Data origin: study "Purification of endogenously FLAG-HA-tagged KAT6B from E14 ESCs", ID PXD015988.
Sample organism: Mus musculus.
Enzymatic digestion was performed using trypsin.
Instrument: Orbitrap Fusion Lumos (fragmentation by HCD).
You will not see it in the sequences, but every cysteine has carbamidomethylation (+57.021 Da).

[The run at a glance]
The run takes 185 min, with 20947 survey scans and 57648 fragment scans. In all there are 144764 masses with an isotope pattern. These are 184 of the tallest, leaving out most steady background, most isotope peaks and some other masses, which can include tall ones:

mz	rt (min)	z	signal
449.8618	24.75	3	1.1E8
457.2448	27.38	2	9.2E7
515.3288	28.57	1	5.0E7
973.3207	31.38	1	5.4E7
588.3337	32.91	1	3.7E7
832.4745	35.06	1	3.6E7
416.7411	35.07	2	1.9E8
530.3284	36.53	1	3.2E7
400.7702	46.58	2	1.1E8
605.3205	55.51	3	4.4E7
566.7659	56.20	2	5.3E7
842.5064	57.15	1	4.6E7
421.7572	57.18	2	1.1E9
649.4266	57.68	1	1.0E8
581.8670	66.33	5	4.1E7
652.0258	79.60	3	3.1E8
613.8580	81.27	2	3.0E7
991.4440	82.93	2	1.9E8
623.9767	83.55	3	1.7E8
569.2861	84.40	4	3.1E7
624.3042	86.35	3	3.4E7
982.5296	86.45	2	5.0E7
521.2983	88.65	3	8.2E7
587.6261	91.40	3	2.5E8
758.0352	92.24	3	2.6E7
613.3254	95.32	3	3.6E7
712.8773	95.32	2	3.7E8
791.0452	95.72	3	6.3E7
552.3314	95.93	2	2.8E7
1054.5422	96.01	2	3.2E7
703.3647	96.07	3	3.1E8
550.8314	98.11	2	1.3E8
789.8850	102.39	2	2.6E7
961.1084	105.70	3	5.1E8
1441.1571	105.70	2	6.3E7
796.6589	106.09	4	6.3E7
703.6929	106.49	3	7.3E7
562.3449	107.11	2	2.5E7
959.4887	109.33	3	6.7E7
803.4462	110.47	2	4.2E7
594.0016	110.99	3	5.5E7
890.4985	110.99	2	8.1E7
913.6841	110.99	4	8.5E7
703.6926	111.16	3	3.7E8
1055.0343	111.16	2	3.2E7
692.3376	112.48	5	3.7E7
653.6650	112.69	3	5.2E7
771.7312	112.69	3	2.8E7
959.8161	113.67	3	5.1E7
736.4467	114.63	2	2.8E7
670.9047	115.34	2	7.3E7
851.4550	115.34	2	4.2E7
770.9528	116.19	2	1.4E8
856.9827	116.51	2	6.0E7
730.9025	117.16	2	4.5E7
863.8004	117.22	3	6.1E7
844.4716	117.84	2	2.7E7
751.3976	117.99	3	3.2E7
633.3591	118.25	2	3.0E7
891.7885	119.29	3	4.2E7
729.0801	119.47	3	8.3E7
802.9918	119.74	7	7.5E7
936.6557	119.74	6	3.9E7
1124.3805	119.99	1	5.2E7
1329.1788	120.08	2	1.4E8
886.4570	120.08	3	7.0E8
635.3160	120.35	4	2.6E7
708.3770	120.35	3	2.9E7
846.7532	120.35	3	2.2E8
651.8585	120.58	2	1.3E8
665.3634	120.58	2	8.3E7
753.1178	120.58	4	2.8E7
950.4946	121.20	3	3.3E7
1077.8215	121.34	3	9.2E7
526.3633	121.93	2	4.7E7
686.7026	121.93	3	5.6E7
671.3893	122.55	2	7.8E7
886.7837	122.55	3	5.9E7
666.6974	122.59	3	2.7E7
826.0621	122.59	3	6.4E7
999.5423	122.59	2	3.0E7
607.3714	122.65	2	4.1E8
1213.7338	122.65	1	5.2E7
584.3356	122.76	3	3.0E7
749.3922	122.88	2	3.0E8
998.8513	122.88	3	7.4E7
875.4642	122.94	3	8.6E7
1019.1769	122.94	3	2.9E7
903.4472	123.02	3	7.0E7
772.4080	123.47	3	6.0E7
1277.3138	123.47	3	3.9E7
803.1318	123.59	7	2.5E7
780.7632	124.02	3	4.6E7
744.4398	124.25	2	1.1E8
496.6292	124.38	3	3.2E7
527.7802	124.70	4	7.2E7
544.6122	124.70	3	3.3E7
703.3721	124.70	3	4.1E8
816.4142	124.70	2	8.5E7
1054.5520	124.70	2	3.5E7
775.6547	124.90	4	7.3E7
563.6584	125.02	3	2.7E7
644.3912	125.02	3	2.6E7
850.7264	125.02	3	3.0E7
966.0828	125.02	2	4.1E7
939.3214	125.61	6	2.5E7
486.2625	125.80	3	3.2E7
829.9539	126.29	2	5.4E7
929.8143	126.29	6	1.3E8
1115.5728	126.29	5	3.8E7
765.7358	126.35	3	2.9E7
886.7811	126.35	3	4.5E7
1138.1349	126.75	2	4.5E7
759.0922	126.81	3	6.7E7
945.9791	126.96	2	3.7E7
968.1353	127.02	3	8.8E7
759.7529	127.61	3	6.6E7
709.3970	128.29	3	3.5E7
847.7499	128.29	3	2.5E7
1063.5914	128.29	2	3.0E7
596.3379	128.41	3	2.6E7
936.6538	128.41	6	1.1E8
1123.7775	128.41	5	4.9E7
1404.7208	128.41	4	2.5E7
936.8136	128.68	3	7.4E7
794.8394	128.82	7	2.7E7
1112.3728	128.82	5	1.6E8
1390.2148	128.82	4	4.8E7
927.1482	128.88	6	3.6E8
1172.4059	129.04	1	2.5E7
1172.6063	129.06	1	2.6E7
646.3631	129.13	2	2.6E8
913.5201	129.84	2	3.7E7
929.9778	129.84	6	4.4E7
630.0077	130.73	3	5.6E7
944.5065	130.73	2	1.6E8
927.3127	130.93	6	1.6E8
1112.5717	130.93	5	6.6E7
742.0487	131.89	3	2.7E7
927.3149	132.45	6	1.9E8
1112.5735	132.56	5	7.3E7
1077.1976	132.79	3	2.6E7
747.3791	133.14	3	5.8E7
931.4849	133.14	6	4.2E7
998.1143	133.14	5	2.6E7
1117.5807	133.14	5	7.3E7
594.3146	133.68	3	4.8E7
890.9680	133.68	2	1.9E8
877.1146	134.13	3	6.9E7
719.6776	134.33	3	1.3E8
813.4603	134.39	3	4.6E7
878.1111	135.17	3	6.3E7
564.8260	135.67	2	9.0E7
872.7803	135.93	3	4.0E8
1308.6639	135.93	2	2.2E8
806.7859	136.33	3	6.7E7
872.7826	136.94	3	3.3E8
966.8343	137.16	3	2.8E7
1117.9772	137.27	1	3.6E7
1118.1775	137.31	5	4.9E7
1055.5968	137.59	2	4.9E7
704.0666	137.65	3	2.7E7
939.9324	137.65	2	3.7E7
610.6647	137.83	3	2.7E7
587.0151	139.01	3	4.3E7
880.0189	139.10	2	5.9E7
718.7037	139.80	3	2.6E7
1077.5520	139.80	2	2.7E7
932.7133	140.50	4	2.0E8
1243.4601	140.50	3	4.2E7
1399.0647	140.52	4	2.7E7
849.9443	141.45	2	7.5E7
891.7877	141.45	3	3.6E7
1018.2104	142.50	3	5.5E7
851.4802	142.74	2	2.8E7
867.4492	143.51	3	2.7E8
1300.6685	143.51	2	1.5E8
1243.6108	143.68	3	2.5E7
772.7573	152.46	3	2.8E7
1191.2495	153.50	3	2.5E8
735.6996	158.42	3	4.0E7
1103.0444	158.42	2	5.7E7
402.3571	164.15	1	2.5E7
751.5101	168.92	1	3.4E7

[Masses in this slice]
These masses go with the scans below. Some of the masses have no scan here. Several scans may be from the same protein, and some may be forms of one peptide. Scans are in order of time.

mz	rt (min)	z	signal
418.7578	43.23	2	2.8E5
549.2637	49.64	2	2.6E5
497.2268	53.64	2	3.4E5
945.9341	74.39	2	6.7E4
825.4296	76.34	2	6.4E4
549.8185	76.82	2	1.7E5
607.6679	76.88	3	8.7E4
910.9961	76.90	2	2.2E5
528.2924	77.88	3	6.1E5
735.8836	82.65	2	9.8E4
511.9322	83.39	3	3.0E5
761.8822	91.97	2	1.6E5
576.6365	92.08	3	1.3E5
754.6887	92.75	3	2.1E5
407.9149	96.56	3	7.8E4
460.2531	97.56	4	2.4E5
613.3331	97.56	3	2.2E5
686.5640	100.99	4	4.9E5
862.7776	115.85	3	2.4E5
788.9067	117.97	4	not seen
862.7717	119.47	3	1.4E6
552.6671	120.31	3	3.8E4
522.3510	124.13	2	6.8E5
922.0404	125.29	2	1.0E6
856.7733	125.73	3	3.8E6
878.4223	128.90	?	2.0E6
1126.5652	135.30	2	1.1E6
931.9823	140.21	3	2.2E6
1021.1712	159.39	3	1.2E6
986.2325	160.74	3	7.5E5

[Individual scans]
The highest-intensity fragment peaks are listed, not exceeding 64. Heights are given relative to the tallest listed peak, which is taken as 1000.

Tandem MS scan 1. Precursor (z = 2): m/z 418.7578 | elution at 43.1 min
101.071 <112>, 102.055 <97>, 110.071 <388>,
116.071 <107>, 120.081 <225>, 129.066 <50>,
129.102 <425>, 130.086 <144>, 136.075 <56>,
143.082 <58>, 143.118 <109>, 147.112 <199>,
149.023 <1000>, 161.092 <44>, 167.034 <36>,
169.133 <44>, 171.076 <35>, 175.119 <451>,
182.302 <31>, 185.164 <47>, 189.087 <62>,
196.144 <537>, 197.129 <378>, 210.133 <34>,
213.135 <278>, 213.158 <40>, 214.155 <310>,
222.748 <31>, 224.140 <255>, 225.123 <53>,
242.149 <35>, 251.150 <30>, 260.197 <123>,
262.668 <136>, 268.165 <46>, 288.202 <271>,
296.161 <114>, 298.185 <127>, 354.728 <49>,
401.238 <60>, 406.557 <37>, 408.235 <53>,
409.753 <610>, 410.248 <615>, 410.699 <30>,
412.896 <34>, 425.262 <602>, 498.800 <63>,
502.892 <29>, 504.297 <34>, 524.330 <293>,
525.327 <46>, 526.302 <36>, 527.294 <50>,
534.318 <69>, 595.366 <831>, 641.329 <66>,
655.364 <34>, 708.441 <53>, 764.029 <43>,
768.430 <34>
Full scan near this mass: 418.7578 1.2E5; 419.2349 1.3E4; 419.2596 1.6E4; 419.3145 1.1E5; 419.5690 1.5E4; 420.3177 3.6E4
Possible identities:
1. QLAVHLR - 99%
Protein: Nucleolar complex protein 2 homolog (Noc2l, Q9WV70)
Annotation: a1 (101.071), H immonium (110.071), y1 (175.119), a2 (214.155), b2-H2O (224.140), b2-NH3 (225.123), b2 (242.149), HL internal (251.150), y4++ (262.668), y2 (288.202), b3-NH3 (296.161), y5++ (298.185), y6++ (354.728), y3-NH3 (408.235), prec-H2O++ (409.753), prec-NH3++ (410.248), y3 (425.262), y4 (524.330), y5 (595.366), y6 (708.441)

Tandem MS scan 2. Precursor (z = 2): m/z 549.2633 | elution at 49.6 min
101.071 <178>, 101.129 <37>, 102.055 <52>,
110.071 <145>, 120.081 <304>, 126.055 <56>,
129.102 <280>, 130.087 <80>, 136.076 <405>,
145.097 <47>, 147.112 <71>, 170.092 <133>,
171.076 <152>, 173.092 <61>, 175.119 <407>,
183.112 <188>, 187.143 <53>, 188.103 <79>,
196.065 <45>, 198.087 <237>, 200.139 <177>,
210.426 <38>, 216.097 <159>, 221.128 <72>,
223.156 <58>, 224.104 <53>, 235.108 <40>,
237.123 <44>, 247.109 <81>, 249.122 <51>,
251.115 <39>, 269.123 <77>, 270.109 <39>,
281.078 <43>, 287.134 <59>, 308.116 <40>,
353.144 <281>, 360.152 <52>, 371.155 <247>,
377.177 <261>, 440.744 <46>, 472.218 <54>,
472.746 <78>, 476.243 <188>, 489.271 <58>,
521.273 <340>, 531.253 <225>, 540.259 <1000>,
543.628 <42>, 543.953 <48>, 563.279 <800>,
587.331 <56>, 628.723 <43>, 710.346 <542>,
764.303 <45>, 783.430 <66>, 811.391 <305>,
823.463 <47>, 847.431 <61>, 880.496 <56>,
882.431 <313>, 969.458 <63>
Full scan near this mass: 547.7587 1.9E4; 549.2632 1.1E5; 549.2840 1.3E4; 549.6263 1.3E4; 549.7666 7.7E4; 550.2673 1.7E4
Possible identities:
1. QSATFSVSDR - 99%
Protein: Nucleolar complex protein 2 homolog (Noc2l, Q9WV70)
Annotation: a1 (101.071), F immonium (120.081), AT-CO internal (145.097), AT internal (173.092), y1 (175.119), a2 (188.103), b2-H2O (198.087), b2 (216.097), TF-CO internal (221.128), FS internal (235.108), TF internal (249.122), b3-H2O (269.123), b3-NH3 (270.109), b3 (287.134), y3-NH3 (360.152), b4-NH3 (371.155), y3 (377.177), y4 (476.243), prec-H2O++ (540.259), y5 (563.279), y6 (710.346), y7 (811.391), y8 (882.431), y9 (969.458)

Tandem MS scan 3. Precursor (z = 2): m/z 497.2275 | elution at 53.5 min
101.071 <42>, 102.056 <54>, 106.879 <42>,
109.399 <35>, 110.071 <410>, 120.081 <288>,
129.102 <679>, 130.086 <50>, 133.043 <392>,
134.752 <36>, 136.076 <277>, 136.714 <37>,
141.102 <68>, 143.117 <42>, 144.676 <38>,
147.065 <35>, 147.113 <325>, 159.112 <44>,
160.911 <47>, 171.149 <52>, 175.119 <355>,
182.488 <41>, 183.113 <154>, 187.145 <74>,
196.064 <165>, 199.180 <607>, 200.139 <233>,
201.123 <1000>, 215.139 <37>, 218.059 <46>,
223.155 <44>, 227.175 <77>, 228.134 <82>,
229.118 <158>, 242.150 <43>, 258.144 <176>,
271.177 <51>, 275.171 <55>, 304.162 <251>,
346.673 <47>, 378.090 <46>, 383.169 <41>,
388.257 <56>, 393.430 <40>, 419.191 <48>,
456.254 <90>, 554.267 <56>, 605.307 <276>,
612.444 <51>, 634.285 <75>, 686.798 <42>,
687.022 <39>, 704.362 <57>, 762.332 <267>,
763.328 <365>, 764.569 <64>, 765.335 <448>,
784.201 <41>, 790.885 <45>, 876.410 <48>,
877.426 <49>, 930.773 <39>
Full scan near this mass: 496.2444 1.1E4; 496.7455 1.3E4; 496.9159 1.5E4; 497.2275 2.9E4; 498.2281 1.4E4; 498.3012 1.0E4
Possible identities:
1. DLCGCLQK - 98%
Protein: Nucleolar complex protein 2 homolog (Noc2l, Q9WV70)
Annotation: Q immonium (101.071), y1-H2O (129.102), y1-NH3 (130.086), C(cam) immonium (133.043), y1 (147.113), a2 (201.123), b2 (229.118), y2-NH3 (258.144), y2 (275.171), CGC internal (378.090), y6++ (383.169), y3 (388.257), y5 (605.307), y6 (765.335)

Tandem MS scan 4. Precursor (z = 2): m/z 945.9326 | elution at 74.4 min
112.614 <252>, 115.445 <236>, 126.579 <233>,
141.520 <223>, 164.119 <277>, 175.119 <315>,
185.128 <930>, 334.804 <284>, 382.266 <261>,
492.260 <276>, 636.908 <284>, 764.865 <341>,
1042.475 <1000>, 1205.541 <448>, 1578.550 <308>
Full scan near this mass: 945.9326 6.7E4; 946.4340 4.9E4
Possible identities:
1. ALVNCQYSSATFSTGER - 90%
Protein: Exosome complex component RRP41 (Exosc4, Q921I9)
Annotation: y1 (175.119), b2 (185.128), y10 (1042.475), y11 (1205.541)

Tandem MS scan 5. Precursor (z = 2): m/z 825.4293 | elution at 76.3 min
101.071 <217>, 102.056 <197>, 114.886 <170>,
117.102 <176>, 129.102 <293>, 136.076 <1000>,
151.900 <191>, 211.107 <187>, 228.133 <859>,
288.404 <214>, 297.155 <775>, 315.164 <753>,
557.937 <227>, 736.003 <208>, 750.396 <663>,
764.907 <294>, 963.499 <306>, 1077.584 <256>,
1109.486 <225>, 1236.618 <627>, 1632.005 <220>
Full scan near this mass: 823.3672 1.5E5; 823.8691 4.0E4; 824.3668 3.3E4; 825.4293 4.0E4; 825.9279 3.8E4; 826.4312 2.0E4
Possible identities:
1. VQSVCLNVSSTLQSK - 90%
Protein: Integrator complex subunit 7 (Ints7, Q7TQK1)
Annotation: Q immonium (101.071), y1-H2O (129.102), b2-NH3 (211.107), b2 (228.133), b3-H2O (297.155), b3 (315.164), y7 (750.396), y9 (963.499), y11 (1236.618)

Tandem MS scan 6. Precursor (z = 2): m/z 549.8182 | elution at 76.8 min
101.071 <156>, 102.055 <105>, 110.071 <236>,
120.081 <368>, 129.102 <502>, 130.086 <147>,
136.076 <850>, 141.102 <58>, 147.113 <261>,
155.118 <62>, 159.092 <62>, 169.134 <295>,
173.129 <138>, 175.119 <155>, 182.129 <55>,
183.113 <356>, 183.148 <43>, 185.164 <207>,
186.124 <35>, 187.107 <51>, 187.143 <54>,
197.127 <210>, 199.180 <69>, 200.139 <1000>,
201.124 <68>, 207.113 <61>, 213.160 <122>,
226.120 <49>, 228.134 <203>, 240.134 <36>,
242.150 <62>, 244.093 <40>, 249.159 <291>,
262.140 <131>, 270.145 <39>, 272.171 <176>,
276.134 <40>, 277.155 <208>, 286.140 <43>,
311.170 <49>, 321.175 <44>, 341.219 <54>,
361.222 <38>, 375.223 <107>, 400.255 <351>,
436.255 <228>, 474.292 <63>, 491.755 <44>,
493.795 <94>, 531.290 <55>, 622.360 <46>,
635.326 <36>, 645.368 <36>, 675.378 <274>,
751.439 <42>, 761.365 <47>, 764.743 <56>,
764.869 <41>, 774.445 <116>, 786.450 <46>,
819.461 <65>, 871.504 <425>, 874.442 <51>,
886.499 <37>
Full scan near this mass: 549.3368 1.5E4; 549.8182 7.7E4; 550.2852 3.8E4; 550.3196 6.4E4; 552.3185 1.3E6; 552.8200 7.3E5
Possible identities:
1. NLPVFQPGVK - 99%
Protein: Exocyst complex component 7 (Exoc7, O35250)
Annotation: Q immonium (101.071), F immonium (120.081), y1-H2O (129.102), y1-NH3 (130.086), y1 (147.113), a2 (200.139), b2 (228.134), y4 (400.255), y8++ (436.255), y6 (675.378), y7 (774.445), y8 (871.504)

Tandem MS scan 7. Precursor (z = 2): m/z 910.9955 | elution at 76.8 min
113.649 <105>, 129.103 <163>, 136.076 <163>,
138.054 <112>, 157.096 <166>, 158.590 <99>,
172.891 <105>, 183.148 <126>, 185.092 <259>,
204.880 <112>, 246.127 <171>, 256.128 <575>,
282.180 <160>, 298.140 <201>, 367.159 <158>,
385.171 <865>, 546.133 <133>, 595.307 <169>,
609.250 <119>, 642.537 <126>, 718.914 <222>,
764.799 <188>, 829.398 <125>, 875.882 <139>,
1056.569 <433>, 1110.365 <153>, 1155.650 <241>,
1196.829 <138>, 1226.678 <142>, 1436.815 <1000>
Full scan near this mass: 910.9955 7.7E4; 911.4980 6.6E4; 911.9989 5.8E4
Possible identities:
1. SPAEPIAVQNNQQLALK - 90%
Protein: Integrator complex subunit 7 (Ints7, Q7TQK1)
Annotation: y1-H2O (129.103), a2 (157.096), b2 (185.092), b3 (256.128), PIA internal (282.180), PAE internal (298.140), b4-H2O (367.159), b4 (385.171), b6 (595.307), y13++ (718.914), y9 (1056.569), y10 (1155.650), y11 (1226.678), y13 (1436.815)

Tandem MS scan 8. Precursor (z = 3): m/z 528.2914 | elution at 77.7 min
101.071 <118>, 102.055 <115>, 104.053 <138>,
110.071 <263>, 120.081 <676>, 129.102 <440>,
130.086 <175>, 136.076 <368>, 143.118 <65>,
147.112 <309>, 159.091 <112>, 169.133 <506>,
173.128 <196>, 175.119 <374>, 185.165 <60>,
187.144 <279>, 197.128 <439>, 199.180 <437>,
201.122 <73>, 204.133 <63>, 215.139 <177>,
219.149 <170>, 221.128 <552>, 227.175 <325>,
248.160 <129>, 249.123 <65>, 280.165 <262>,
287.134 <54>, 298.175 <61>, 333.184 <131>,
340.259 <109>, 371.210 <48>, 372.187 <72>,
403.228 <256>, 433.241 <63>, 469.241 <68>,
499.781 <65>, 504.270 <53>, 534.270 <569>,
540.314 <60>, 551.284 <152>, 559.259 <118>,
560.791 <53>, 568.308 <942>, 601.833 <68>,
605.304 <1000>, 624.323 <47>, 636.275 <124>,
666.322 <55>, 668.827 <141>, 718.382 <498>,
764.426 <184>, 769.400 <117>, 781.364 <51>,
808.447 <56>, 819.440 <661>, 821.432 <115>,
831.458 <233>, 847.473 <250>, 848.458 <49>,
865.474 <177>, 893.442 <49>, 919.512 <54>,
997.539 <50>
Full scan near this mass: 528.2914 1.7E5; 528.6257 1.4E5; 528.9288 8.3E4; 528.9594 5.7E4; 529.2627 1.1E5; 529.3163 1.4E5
Possible identities:
1. KNEPVPVTLAMVER - 99%
Protein: Nucleolar complex protein 2 homolog (Noc2l, Q9WV70)
Annotation: E immonium (102.055), M immonium (104.053), PV-CO internal (169.133), VT-CO internal (173.128), y1 (175.119), TL-CO internal (187.144), PV internal (197.128), VT internal (201.122), TL internal (215.139), PVT-H2O internal (280.165), y2-NH3 (287.134), PVT internal (298.175), b6++ (333.184), b3 (372.187), y3 (403.228), b8++ (433.241), b4 (469.241), y4 (534.270), a5 (540.314), b5-NH3 (551.284), b5 (568.308), y5 (605.304), y6 (718.382), b7 (764.426), y7 (819.440), b8-H2O (847.473), b8-NH3 (848.458), b8 (865.474), y9-H2O (997.539)

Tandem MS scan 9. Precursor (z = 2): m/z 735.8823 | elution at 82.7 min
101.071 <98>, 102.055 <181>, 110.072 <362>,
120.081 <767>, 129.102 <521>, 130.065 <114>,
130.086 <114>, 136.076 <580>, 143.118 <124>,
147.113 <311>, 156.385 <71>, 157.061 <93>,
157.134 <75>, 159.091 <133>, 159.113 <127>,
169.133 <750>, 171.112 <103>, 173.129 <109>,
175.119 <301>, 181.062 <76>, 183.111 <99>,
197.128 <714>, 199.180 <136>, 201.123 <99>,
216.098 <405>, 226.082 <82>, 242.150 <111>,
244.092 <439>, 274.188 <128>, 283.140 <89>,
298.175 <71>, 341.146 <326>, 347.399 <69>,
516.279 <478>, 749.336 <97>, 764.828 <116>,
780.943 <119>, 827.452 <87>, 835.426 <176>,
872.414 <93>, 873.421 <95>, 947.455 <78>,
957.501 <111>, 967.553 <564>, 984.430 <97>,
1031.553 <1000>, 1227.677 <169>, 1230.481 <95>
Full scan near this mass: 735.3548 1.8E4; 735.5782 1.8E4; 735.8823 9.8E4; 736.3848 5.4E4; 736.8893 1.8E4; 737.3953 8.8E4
Possible identities:
1. NEPVPVTLAM(ox)VER - 90%
Protein: Nucleolar complex protein 2 homolog (Noc2l, Q9WV70)
Annotation: E immonium (102.055), y1 (175.119), a2 (216.098), b2-H2O (226.082), b2 (244.092), PVT internal (298.175), b3 (341.146), y9++ (516.279), y7 (835.426), y9-CH4SO (967.553), y9 (1031.553), y11 (1227.677)

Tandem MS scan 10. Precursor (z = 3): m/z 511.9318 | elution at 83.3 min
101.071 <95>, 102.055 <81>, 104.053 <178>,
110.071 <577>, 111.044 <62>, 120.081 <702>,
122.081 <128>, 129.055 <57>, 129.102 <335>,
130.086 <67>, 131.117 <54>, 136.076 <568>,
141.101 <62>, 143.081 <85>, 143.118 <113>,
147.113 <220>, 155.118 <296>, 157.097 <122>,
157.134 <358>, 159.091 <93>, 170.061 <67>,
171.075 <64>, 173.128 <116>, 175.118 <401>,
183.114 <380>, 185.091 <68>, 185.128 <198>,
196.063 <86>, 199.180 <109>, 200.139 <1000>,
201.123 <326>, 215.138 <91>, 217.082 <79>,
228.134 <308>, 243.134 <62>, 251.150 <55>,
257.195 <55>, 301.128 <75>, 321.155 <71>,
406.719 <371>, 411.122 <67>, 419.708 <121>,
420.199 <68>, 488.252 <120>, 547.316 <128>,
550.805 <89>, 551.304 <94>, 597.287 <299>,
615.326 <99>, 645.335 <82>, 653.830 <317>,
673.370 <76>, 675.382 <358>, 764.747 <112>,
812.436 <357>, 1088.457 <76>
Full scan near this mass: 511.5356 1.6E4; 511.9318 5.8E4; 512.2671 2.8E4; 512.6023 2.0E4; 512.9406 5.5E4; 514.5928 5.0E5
Possible identities:
1. NLLSMYHQALSTR - 99%
Protein: Exocyst complex component 3 (Exoc3, Q6KAR6)
Annotation: Q immonium (101.071), M immonium (104.053), H immonium (110.071), Y immonium (136.076), AL-CO internal (157.134), LS-CO internal (173.128), y1 (175.118), LS-H2O internal (183.114), AL internal (185.128), a2 (200.139), LS internal (201.123), b2 (228.134), YH internal (301.128), y7++ (406.719), y8++ (488.252), y5 (547.316), y10++ (597.287), y11++ (653.830), y6 (675.382), y7 (812.436)

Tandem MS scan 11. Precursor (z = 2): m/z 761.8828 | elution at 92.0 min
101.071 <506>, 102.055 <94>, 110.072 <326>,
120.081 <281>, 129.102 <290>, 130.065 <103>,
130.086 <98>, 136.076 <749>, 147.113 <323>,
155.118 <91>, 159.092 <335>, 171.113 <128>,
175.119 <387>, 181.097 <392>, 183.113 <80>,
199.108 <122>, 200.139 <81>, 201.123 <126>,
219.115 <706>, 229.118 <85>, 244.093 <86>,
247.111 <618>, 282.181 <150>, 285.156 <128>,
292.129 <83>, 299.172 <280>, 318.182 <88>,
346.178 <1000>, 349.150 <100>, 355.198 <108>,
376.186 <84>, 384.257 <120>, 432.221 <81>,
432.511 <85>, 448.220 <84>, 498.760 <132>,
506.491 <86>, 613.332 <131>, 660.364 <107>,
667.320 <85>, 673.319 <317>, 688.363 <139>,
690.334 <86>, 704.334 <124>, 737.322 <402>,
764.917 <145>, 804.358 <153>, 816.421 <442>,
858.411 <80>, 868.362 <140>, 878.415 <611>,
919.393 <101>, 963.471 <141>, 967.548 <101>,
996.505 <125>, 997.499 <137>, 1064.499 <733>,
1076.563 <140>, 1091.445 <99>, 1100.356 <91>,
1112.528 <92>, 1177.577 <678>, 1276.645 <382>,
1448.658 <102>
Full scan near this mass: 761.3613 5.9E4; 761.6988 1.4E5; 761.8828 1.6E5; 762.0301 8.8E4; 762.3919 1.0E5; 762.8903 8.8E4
Possible identities:
1. M(ox)VVLWSTGEESLR - 99%
Protein: Nucleolar complex protein 2 homolog (Noc2l, Q9WV70)
Annotation: E immonium (102.055), W immonium (159.092), y1 (175.119), b2-CH4SO (183.113), SL internal (201.123), a2 (219.115), b2 (247.111), b3-CH4SO (282.181), a3 (318.182), b3 (346.178), y6-NH3 (673.319), y12++ (688.363), y6 (690.334), y8 (878.415), y9 (1064.499), y10 (1177.577), y11 (1276.645)
Likely also present: IPSAVGYQPTLATDMGTM(ox)QER/3 at m/z 761.36, with y3 (432.221), y6 (737.322), b8 (816.421), y7 (868.362)

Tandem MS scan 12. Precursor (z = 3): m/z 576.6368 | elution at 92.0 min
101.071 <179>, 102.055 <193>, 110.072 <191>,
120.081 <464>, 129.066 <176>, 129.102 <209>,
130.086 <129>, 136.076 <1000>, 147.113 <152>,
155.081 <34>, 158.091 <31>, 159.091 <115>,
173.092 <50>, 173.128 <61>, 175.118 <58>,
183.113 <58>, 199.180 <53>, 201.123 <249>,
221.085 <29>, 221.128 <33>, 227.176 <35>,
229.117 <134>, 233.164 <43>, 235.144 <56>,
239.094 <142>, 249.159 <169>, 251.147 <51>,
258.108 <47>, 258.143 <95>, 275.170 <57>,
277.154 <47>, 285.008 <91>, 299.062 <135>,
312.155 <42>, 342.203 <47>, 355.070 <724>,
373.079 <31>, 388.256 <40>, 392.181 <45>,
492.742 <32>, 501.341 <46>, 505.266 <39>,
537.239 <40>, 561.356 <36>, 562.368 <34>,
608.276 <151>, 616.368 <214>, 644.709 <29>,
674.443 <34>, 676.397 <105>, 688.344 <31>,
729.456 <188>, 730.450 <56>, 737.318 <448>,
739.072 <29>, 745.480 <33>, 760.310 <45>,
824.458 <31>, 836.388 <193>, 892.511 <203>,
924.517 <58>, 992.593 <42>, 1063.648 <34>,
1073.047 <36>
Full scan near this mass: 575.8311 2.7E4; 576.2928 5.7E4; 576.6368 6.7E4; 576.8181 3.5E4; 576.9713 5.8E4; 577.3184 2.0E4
Possible identities:
1. IHGGDGAEVYIDLLQK - 99%
Protein: Gamma-tubulin complex component 2 (Tubgcp2, Q921G8)
Annotation: Q immonium (101.071), E immonium (102.055), H immonium (110.072), GA internal (129.066), y1-H2O (129.102), y1-NH3 (130.086), Y immonium (136.076), y1 (147.113), LL-CO internal (199.180), EV-CO internal (201.123), LL internal (227.176), EV internal (229.117), YI-CO internal (249.159), b2 (251.147), GAE internal (258.108), y2-NH3 (258.143), y2 (275.170), YI internal (277.154), IDL internal (342.203), y3 (388.256), EVY internal (392.181), y4 (501.341), EVYI internal (505.266), b6 (537.239), b7 (608.276), y5 (616.368), y6 (729.456), b8 (737.318), b9 (836.388), y7 (892.511)

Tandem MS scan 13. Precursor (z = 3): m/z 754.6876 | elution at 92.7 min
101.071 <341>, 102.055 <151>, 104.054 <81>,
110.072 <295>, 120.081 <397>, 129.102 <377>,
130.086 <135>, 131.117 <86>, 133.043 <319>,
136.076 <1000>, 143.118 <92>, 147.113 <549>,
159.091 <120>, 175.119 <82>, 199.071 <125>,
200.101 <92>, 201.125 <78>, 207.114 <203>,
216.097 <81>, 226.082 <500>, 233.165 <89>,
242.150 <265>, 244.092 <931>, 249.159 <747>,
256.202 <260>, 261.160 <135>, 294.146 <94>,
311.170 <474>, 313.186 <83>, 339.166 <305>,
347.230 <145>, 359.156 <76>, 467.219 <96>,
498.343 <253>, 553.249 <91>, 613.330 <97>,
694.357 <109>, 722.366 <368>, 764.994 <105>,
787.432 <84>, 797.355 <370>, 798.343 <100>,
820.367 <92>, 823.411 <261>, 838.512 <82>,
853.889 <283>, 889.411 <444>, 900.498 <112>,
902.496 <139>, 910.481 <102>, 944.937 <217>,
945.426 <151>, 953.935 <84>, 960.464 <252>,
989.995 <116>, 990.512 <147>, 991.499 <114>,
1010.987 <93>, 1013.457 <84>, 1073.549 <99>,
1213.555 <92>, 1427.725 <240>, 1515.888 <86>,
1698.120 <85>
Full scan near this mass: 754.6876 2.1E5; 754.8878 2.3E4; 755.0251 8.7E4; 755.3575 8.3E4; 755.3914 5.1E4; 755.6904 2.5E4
Possible identities:
1. ENIQALCECALHTPYDSLK - 99%
Protein: Integrator complex subunit 7 (Ints7, Q7TQK1)
Annotation: Q immonium (101.071), a1 (102.055), H immonium (110.072), y1-H2O (129.102), y1-NH3 (130.086), C(cam) immonium (133.043), Y immonium (136.076), y1 (147.113), QA internal (200.101), a2 (216.097), b2-H2O (226.082), IQ internal (242.150), b2 (244.092), IQA internal (313.186), b3-H2O (339.166), y3 (347.230), b4-H2O (467.219), y6 (722.366), y13++ (797.355), y7 (823.411), y14++ (853.889), y15++ (889.411), y16-NH3++ (944.937), y8 (960.464), y9 (1073.549)

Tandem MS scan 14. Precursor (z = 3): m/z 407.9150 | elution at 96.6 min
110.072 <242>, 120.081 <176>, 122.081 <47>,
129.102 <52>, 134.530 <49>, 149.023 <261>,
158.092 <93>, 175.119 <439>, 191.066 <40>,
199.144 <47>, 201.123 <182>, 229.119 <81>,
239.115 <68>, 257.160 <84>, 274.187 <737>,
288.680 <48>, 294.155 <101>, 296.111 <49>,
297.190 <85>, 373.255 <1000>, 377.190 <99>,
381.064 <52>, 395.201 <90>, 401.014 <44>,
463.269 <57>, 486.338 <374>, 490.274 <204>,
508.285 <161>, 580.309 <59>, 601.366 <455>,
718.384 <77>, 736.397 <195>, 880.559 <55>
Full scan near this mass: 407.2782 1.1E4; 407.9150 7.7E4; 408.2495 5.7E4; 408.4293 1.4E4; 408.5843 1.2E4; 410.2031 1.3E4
Possible identities:
1. GVHTLLDLVVR - 99%
Protein: Exosome complex component RRP41 (Exosc4, Q921I9)
Annotation: H immonium (110.072), a2 (129.102), y1-NH3 (158.092), y1 (175.119), VV internal (199.144), LD-CO internal (201.123), LD internal (229.119), HT internal (239.115), y2-NH3 (257.160), y2 (274.187), b3 (294.155), y3 (373.255), b4-H2O (377.190), b4 (395.201), y4 (486.338), b5-H2O (490.274), b5 (508.285), y5 (601.366), b7-H2O (718.384), b7 (736.397)

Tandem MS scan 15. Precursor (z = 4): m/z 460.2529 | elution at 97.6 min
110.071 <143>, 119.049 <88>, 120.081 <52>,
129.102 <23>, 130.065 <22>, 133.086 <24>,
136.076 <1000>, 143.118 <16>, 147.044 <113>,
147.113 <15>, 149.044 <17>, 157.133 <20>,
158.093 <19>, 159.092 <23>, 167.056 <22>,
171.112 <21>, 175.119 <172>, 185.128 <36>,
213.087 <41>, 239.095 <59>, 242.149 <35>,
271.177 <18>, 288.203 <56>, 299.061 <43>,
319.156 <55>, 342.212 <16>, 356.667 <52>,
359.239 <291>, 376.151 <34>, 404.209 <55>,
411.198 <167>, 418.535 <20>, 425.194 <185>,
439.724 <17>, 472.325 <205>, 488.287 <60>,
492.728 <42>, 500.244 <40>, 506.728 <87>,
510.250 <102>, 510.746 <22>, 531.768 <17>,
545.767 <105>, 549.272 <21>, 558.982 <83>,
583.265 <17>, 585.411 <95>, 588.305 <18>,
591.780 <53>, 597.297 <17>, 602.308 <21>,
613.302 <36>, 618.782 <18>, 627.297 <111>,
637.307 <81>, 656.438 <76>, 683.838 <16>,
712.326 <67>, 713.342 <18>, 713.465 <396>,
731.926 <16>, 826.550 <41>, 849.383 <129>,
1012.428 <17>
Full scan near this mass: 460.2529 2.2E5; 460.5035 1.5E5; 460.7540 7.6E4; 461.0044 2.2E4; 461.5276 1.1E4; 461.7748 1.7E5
Possible identities:
1. YPDIRDDHIGALLALR - 99%
Protein: Exocyst complex component 3 (Exoc3, Q6KAR6)
Annotation: H immonium (110.071), Y immonium (136.076), IG-CO internal (143.118), AL-CO internal (157.133), y1-NH3 (158.093), IG internal (171.112), y1 (175.119), AL internal (185.128), PD internal (213.087), IGA internal (242.149), y2-NH3 (271.177), y2 (288.203), y3-NH3 (342.212), y3 (359.239), b3 (376.151), b11+++ (418.535), y4 (472.325), y13+++ (488.287), DIRD internal (500.244), b8++ (506.728), y15+++ (558.982), b10-NH3++ (583.265), y5 (585.411), b10++ (591.780), PDIRD internal (597.297), b11-NH3++ (618.782), b11++ (627.297), y6 (656.438), b12++ (683.838), PDIRDD internal (712.326), y7 (713.465), y13++ (731.926), y8 (826.550)

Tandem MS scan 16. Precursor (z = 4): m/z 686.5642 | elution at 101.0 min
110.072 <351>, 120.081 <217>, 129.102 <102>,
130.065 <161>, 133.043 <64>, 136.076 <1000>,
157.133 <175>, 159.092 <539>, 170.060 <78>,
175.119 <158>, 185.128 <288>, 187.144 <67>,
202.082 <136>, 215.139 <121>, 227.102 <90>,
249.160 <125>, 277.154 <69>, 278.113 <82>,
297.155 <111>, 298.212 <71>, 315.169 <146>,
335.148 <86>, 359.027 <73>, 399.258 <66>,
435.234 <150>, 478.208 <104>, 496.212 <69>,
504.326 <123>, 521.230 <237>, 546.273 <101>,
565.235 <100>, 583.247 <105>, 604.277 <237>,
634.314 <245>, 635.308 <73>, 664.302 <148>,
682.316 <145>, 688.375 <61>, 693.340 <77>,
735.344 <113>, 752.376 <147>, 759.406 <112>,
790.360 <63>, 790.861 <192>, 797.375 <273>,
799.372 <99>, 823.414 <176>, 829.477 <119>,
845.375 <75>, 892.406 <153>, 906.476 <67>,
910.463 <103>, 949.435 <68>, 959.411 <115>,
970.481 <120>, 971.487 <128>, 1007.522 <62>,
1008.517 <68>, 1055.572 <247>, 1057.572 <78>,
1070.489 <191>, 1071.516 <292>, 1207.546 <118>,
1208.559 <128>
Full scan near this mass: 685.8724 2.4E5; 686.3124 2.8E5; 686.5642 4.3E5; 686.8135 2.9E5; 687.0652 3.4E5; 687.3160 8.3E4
Possible identities:
1. ETHQSVYNWQYVHCLYLWCR with an M+1 precursor - 99%
Protein: Nucleolar complex protein 2 homolog (Noc2l, Q9WV70)
Annotation: H immonium (110.072), C(cam) immonium (133.043), Y immonium (136.076), W immonium (159.092), y1 (175.119), LY-CO internal (249.160), LY internal (277.154), YN internal (278.113), y2 (335.148), b4-H2O (478.208), b4 (496.212), y3 (521.230), b5-H2O (565.235), b5 (583.247), y8++ (604.277), y4 (634.314), b6-H2O (664.302), b6 (682.316), y10++ (735.344), y11-NH3++ (790.861), y5 (797.375), y11++ (799.372), b7 (845.375), y12++ (892.406), y6 (910.463), y13++ (949.435), b8 (959.411), y7 (1070.489), y8 (1207.546), y8 isotope (1208.559)

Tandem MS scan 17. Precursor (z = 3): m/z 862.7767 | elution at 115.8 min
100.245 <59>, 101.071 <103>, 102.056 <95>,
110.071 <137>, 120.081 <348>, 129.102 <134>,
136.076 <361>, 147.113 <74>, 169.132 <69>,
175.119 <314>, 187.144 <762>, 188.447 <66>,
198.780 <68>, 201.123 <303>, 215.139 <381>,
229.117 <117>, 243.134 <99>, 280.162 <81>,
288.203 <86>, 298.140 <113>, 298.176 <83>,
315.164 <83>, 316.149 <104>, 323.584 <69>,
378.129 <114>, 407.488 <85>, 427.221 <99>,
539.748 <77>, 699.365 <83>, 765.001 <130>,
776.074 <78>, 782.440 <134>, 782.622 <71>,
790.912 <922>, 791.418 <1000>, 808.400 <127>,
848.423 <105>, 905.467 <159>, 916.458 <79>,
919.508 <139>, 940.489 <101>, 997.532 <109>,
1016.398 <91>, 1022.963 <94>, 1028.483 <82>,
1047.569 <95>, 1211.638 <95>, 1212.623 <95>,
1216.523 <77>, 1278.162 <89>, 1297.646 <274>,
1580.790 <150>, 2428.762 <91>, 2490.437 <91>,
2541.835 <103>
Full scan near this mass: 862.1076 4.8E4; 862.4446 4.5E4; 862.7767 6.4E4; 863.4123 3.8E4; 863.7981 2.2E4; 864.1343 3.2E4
Possible identities:
1. TLTEM(ox)LALDPSVSYQHAFLYIR with an M+2 precursor - 90%
Protein: Nucleolar complex protein 2 homolog (Noc2l, Q9WV70)
Annotation: Q immonium (101.071), E immonium (102.056), H immonium (110.071), F immonium (120.081), Y immonium (136.076), y1 (175.119), a2 (187.144), LD-CO internal (201.123), b2 (215.139), LD internal (229.117), y2 (288.203), b3-H2O (298.176), TEM(ox) internal (378.129), b4-H2O (427.221), y6 (782.440), y13++ (790.912), y13++ isotope (791.418), y14++ (848.423), y7 (919.508), y16++ (940.489), y8 (1047.569), y10 (1297.646)

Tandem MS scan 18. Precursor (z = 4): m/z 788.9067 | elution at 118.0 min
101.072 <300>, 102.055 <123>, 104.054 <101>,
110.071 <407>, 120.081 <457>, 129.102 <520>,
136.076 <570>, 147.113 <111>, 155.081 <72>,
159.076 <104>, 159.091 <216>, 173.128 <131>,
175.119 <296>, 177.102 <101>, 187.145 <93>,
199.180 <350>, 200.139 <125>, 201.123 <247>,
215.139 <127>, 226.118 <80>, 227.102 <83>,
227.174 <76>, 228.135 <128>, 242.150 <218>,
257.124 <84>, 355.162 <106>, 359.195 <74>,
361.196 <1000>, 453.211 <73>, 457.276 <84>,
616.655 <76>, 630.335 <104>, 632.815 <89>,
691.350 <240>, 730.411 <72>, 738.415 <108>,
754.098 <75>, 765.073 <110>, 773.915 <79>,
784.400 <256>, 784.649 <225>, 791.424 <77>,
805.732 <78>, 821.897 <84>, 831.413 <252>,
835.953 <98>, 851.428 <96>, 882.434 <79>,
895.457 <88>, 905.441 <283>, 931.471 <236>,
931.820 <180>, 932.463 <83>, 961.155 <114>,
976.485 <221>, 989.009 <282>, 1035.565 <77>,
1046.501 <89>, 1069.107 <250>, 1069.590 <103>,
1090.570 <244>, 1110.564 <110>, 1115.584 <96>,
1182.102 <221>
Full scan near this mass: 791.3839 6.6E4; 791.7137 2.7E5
Possible identities:
1. TGLSQLHNALNDVKDIQQ(deam)SLADVSKDWR - 45%
2. TGLSQLHNALNDVKDIQ(deam)QSLADVSKDWR - 40%
3. TGLSQLHNALNDVKDIQQSLADVSKDWR with an M+1 precursor - 5%
Protein: Exocyst complex component 3 (Exoc3, Q6KAR6)
Annotation, assuming the first: Q immonium (101.072), H immonium (110.071), b2 (159.076), W immonium (159.091), LS-CO internal (173.128), y1 (175.119), LN-CO internal (200.139), LS internal (201.123), LN internal (228.135), QL internal (242.150), b4 (359.195), y2 (361.196), b17+++ (616.655), y16+++ (630.335), b12++ (632.815), y5 (691.350), prec-H2O++++ (784.400), prec-NH3++++ (784.649), y14++ (831.413), b8 (851.428), y15++ (895.457), y7 (905.441), b26+++ (931.471), y25+++ (961.155), y8 (976.485), b18++ (989.009), b10 (1035.565), b21-H2O++ (1115.584), b22++ (1182.102)

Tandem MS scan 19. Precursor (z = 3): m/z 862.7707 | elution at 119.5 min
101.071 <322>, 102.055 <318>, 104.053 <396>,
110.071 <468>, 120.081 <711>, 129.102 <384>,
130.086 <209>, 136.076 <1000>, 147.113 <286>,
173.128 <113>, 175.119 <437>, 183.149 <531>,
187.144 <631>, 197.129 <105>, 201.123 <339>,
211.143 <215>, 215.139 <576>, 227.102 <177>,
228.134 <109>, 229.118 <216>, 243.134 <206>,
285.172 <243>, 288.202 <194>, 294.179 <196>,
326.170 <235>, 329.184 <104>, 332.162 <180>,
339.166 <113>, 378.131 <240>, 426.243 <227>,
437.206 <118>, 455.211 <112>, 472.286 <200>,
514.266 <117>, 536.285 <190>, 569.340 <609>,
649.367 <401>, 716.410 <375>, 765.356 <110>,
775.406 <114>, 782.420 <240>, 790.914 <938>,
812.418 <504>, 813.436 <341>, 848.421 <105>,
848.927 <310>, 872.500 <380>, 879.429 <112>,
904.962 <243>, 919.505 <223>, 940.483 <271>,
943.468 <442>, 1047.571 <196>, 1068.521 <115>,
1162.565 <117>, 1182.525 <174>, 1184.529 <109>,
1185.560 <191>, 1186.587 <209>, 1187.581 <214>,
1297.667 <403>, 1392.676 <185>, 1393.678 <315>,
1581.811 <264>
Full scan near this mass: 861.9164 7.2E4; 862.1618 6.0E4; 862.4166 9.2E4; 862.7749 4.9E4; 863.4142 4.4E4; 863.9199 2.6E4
Possible identities:
1. TLTEM(ox)LALDPSVSYQHAFLYIR with an M+2 precursor - 90%
Protein: Nucleolar complex protein 2 homolog (Noc2l, Q9WV70)
Annotation: Q immonium (101.071), E immonium (102.055), M immonium (104.053), H immonium (110.071), F immonium (120.081), Y immonium (136.076), y1 (175.119), a2 (187.144), b2-H2O (197.129), b2 (215.139), y2 (288.202), LDP internal (326.170), M(ox)LA internal (332.162), TEM(ox) internal (378.131), y13++ (790.914), y14++ (848.421), y14++ isotope (848.927), y15++ (904.962), y7 (919.505), y16++ (940.483), y8 (1047.571), y10 (1297.667)

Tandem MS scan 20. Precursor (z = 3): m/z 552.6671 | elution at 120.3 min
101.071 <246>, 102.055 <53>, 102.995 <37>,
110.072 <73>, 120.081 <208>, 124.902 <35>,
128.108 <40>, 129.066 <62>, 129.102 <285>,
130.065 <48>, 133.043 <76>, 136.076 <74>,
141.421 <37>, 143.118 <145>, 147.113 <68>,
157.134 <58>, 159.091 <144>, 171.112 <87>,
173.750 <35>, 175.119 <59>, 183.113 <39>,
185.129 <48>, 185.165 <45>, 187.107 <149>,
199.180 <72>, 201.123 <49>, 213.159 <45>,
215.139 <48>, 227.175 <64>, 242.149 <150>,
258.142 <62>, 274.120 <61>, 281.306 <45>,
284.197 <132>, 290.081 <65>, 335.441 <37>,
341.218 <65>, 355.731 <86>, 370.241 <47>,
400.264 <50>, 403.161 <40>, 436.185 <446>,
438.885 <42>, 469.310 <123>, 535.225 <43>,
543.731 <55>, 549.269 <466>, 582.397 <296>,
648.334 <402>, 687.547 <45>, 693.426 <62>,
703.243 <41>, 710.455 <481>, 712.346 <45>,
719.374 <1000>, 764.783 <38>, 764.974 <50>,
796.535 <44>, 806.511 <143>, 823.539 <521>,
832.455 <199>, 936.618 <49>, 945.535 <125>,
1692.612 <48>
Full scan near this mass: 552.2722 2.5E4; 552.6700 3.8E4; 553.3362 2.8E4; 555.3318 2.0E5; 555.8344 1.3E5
Possible identities:
1. KLQVLQLLAVLCEK with an M+1 precursor - 99%
Protein: Transport and Golgi organization protein 6 homolog (Tango6, Q8C3S2)
Annotation: Q immonium (101.071), E immonium (102.055), y1-H2O (129.102), C(cam) immonium (133.043), AV-CO internal (143.118), y1 (147.113), LA-CO internal (157.134), AV internal (171.112), LA internal (185.129), VL-CO internal (185.165), LL-CO internal (199.180), VL internal (213.159), LL internal (227.175), LQ internal (242.149), y2-H2O (258.142), LC internal (274.120), LAV internal (284.197), CE internal (290.081), LQV internal (341.218), b6++ (355.731), b3 (370.241), LCE internal (403.161), y3 (436.185), b4 (469.310), y4 (549.269), b5 (582.397), y5 (648.334), b6-NH3 (693.426), b6 (710.455), y6 (719.374), b7-NH3 (806.511), b7 (823.539), y7 (832.455), b8 (936.618), y8 (945.535)

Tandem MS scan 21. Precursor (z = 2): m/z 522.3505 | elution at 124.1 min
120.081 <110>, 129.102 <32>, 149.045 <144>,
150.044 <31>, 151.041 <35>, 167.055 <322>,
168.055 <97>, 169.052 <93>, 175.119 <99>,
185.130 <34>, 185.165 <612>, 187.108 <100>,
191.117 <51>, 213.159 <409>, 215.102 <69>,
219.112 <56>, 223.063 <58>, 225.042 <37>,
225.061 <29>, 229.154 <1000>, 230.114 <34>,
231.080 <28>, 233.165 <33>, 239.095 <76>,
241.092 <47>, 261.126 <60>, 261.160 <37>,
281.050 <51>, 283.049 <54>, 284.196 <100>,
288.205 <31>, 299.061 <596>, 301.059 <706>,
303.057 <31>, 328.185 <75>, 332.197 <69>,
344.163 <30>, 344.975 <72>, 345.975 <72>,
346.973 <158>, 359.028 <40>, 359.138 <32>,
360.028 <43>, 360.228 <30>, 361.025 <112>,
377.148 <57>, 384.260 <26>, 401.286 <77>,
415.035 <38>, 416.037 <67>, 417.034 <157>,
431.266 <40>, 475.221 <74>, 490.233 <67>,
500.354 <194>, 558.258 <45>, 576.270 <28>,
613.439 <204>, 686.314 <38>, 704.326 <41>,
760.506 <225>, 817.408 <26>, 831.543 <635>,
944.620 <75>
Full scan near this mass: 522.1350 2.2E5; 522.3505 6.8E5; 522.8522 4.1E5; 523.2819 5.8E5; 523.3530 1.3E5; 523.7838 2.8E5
Possible identities:
1. VLAFLVLIR - 99%
Protein: Nucleolar complex protein 2 homolog (Noc2l, Q9WV70)
Annotation: F immonium (120.081), y1 (175.119), a2 (185.165), b2 (213.159), b3 (284.196), y2 (288.205), LAF internal (332.197), FLV internal (360.228), y3-NH3 (384.260), y3 (401.286), b4 (431.266), y4 (500.354), y5 (613.439), y6 (760.506), y7 (831.543), y8 (944.620)

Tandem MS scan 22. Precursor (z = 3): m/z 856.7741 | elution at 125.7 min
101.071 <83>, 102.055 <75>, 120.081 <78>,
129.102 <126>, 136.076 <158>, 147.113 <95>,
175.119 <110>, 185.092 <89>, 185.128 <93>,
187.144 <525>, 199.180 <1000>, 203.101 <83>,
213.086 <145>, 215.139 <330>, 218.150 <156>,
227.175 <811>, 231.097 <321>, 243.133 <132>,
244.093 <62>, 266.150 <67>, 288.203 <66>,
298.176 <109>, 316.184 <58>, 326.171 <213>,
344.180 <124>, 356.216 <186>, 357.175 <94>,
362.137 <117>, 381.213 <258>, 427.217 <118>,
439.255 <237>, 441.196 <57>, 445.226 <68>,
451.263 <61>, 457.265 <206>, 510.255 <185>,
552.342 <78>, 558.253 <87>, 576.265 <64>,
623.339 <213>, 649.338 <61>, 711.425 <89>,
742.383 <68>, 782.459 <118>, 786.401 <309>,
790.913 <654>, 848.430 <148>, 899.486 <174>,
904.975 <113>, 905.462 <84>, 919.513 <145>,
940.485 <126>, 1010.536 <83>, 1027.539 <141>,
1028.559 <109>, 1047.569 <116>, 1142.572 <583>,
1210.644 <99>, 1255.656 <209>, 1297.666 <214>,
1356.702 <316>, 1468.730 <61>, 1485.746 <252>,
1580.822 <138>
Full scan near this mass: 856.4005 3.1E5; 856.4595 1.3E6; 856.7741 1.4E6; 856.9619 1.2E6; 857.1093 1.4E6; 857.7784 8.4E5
Possible identities:
1. TLTEMLALDPSVSYQHAFLYIR - 99%
Protein: Nucleolar complex protein 2 homolog (Noc2l, Q9WV70)
Annotation: Q immonium (101.071), E immonium (102.055), F immonium (120.081), Y immonium (136.076), y1 (175.119), a2 (187.144), b2 (215.139), y2 (288.203), b3-H2O (298.176), b3 (316.184), LDP internal (326.171), LTE internal (344.180), y5++ (356.216), TEM internal (362.137), b4-H2O (427.217), b4 (445.226), y3 (451.263), b5-H2O (558.253), b5 (576.265), y10++ (649.338), y5 (711.425), y12++ (742.383), y6 (782.459), y13++ (790.913), y14++ (848.430), y15++ (904.975), y7 (919.513), y16++ (940.485), y8 (1047.569), y9 (1210.644), y10 (1297.666), y13 (1580.822)

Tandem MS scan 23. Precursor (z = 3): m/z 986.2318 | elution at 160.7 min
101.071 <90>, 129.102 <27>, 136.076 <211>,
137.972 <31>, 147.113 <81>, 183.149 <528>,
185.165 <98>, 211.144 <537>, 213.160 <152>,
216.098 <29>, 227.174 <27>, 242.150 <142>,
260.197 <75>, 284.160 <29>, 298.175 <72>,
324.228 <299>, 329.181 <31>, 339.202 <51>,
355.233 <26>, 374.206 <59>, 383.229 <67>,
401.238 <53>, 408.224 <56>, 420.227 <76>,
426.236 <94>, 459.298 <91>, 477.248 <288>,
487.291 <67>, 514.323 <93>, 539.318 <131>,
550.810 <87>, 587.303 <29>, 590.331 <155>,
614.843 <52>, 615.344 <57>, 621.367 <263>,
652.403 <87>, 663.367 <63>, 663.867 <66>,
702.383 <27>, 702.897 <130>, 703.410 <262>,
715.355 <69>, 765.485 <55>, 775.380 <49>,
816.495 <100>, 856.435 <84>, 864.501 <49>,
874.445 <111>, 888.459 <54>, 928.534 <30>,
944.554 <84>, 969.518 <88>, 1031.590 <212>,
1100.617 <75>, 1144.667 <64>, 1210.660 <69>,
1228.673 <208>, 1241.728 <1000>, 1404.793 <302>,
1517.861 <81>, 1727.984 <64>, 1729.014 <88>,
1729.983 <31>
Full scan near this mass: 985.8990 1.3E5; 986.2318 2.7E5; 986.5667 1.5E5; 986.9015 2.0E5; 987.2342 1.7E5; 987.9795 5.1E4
Possible identities:
1. VLSTLGSSEILQPLLYPLSQIIIGCIK with an M+1 precursor - 99%
Protein: Nucleolar complex protein 2 homolog (Noc2l, Q9WV70)
Annotation: Q immonium (101.071), y1-H2O (129.102), Y immonium (136.076), y1 (147.113), PL-CO internal (183.149), a2 (185.165), PL internal (211.144), b2 (213.160), SQ internal (216.098), IL internal (227.174), LQ internal (242.150), y2 (260.197), PLS internal (298.175), PLL internal (324.228), LSQ internal (329.181), LQP internal (339.202), ILQ internal (355.233), LYP internal (374.206), b4-H2O (383.229), b4 (401.238), y3 (420.227), PLSQ internal (426.236), y4 (477.248), PLLY internal (487.291), b5 (514.323), PLSQI internal (539.318), y5 (590.331), y11++ (621.367), PLSQII internal (652.403), y12++ (702.897), y6 (703.410), y7 (816.495), b9-H2O (856.435), y15++ (864.501), b9 (874.445), y16++ (928.534), y8 (944.554), b10-H2O (969.518), y9 (1031.590), b11 (1100.617), y10 (1144.667), b12-H2O (1210.660), b12 (1228.673), y11 (1241.728), y12 (1404.793), y13 (1517.861), y15 (1727.984)

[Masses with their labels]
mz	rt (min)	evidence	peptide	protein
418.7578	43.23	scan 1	QLAVHLR	Noc2l
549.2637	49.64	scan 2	QSATFSVSDR	Noc2l
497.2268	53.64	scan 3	DLCGCLQK	Noc2l
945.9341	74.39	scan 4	ALVNCQYSSATFSTGER	Exosc4
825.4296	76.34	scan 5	VQSVCLNVSSTLQSK	Ints7
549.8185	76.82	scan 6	NLPVFQPGVK	Exoc7
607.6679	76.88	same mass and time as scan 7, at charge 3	SPAEPIAVQNNQQLALK	Ints7
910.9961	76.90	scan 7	SPAEPIAVQNNQQLALK	Ints7
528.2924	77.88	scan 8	KNEPVPVTLAMVER	Noc2l
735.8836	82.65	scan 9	NEPVPVTLAM(ox)VER	Noc2l
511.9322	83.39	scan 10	NLLSMYHQALSTR	Exoc3
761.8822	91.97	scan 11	M(ox)VVLWSTGEESLR	Noc2l
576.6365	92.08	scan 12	IHGGDGAEVYIDLLQK	Tubgcp2
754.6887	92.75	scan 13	ENIQALCECALHTPYDSLK	Ints7
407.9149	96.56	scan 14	GVHTLLDLVVR	Exosc4
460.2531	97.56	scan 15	YPDIRDDHIGALLALR	Exoc3
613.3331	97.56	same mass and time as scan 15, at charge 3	YPDIRDDHIGALLALR	Exoc3
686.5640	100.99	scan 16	ETHQSVYNWQYVHCLYLWCR with an M+1 precursor	Noc2l
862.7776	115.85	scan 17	TLTEM(ox)LALDPSVSYQHAFLYIR with an M+2 precursor	Noc2l
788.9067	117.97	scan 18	TGLSQLHNALNDVKDIQQ(deam)SLADVSKDWR (modification uncertain)	Exoc3
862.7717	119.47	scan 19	TLTEM(ox)LALDPSVSYQHAFLYIR with an M+2 precursor	Noc2l
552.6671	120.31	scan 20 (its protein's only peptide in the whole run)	KLQVLQLLAVLCEK with an M+1 precursor	Tango6 (rests on one peptide)
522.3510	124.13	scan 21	VLAFLVLIR	Noc2l
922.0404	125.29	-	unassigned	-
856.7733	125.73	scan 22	TLTEMLALDPSVSYQHAFLYIR	Noc2l
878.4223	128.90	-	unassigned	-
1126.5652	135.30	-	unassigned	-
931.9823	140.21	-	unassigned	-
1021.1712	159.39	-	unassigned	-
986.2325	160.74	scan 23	VLSTLGSSEILQPLLYPLSQIIIGCIK with an M+1 precursor	Noc2l

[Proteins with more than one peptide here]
- Scans 1, 2, 3, 8, 9, 11, 16, 17, 19, 21, 22 and 23: 10 peptides of Nucleolar complex protein 2 homolog (Noc2l, Q9WV70). These scans cover residues 144-157, 215-222, 299-320, 362-390, 399-445 and 590-599 of its 747 residues.
- Scans 4 and 14: 2 peptides of Exosome complex component RRP41 (Exosc4, Q921I9). These scans cover residues 70-86 and 223-233 of its 245 residues.
- Scans 5, 7 and 13: 3 peptides of Integrator complex subunit 7 (Ints7, Q7TQK1). These scans cover residues 290-308, 814-830 and 847-861 of its 966 residues.
- Scans 10, 15 and 18: 3 peptides of Exocyst complex component 3 (Exoc3, Q6KAR6). These scans cover residues 70-97, 320-332 and 695-710 of its 755 residues.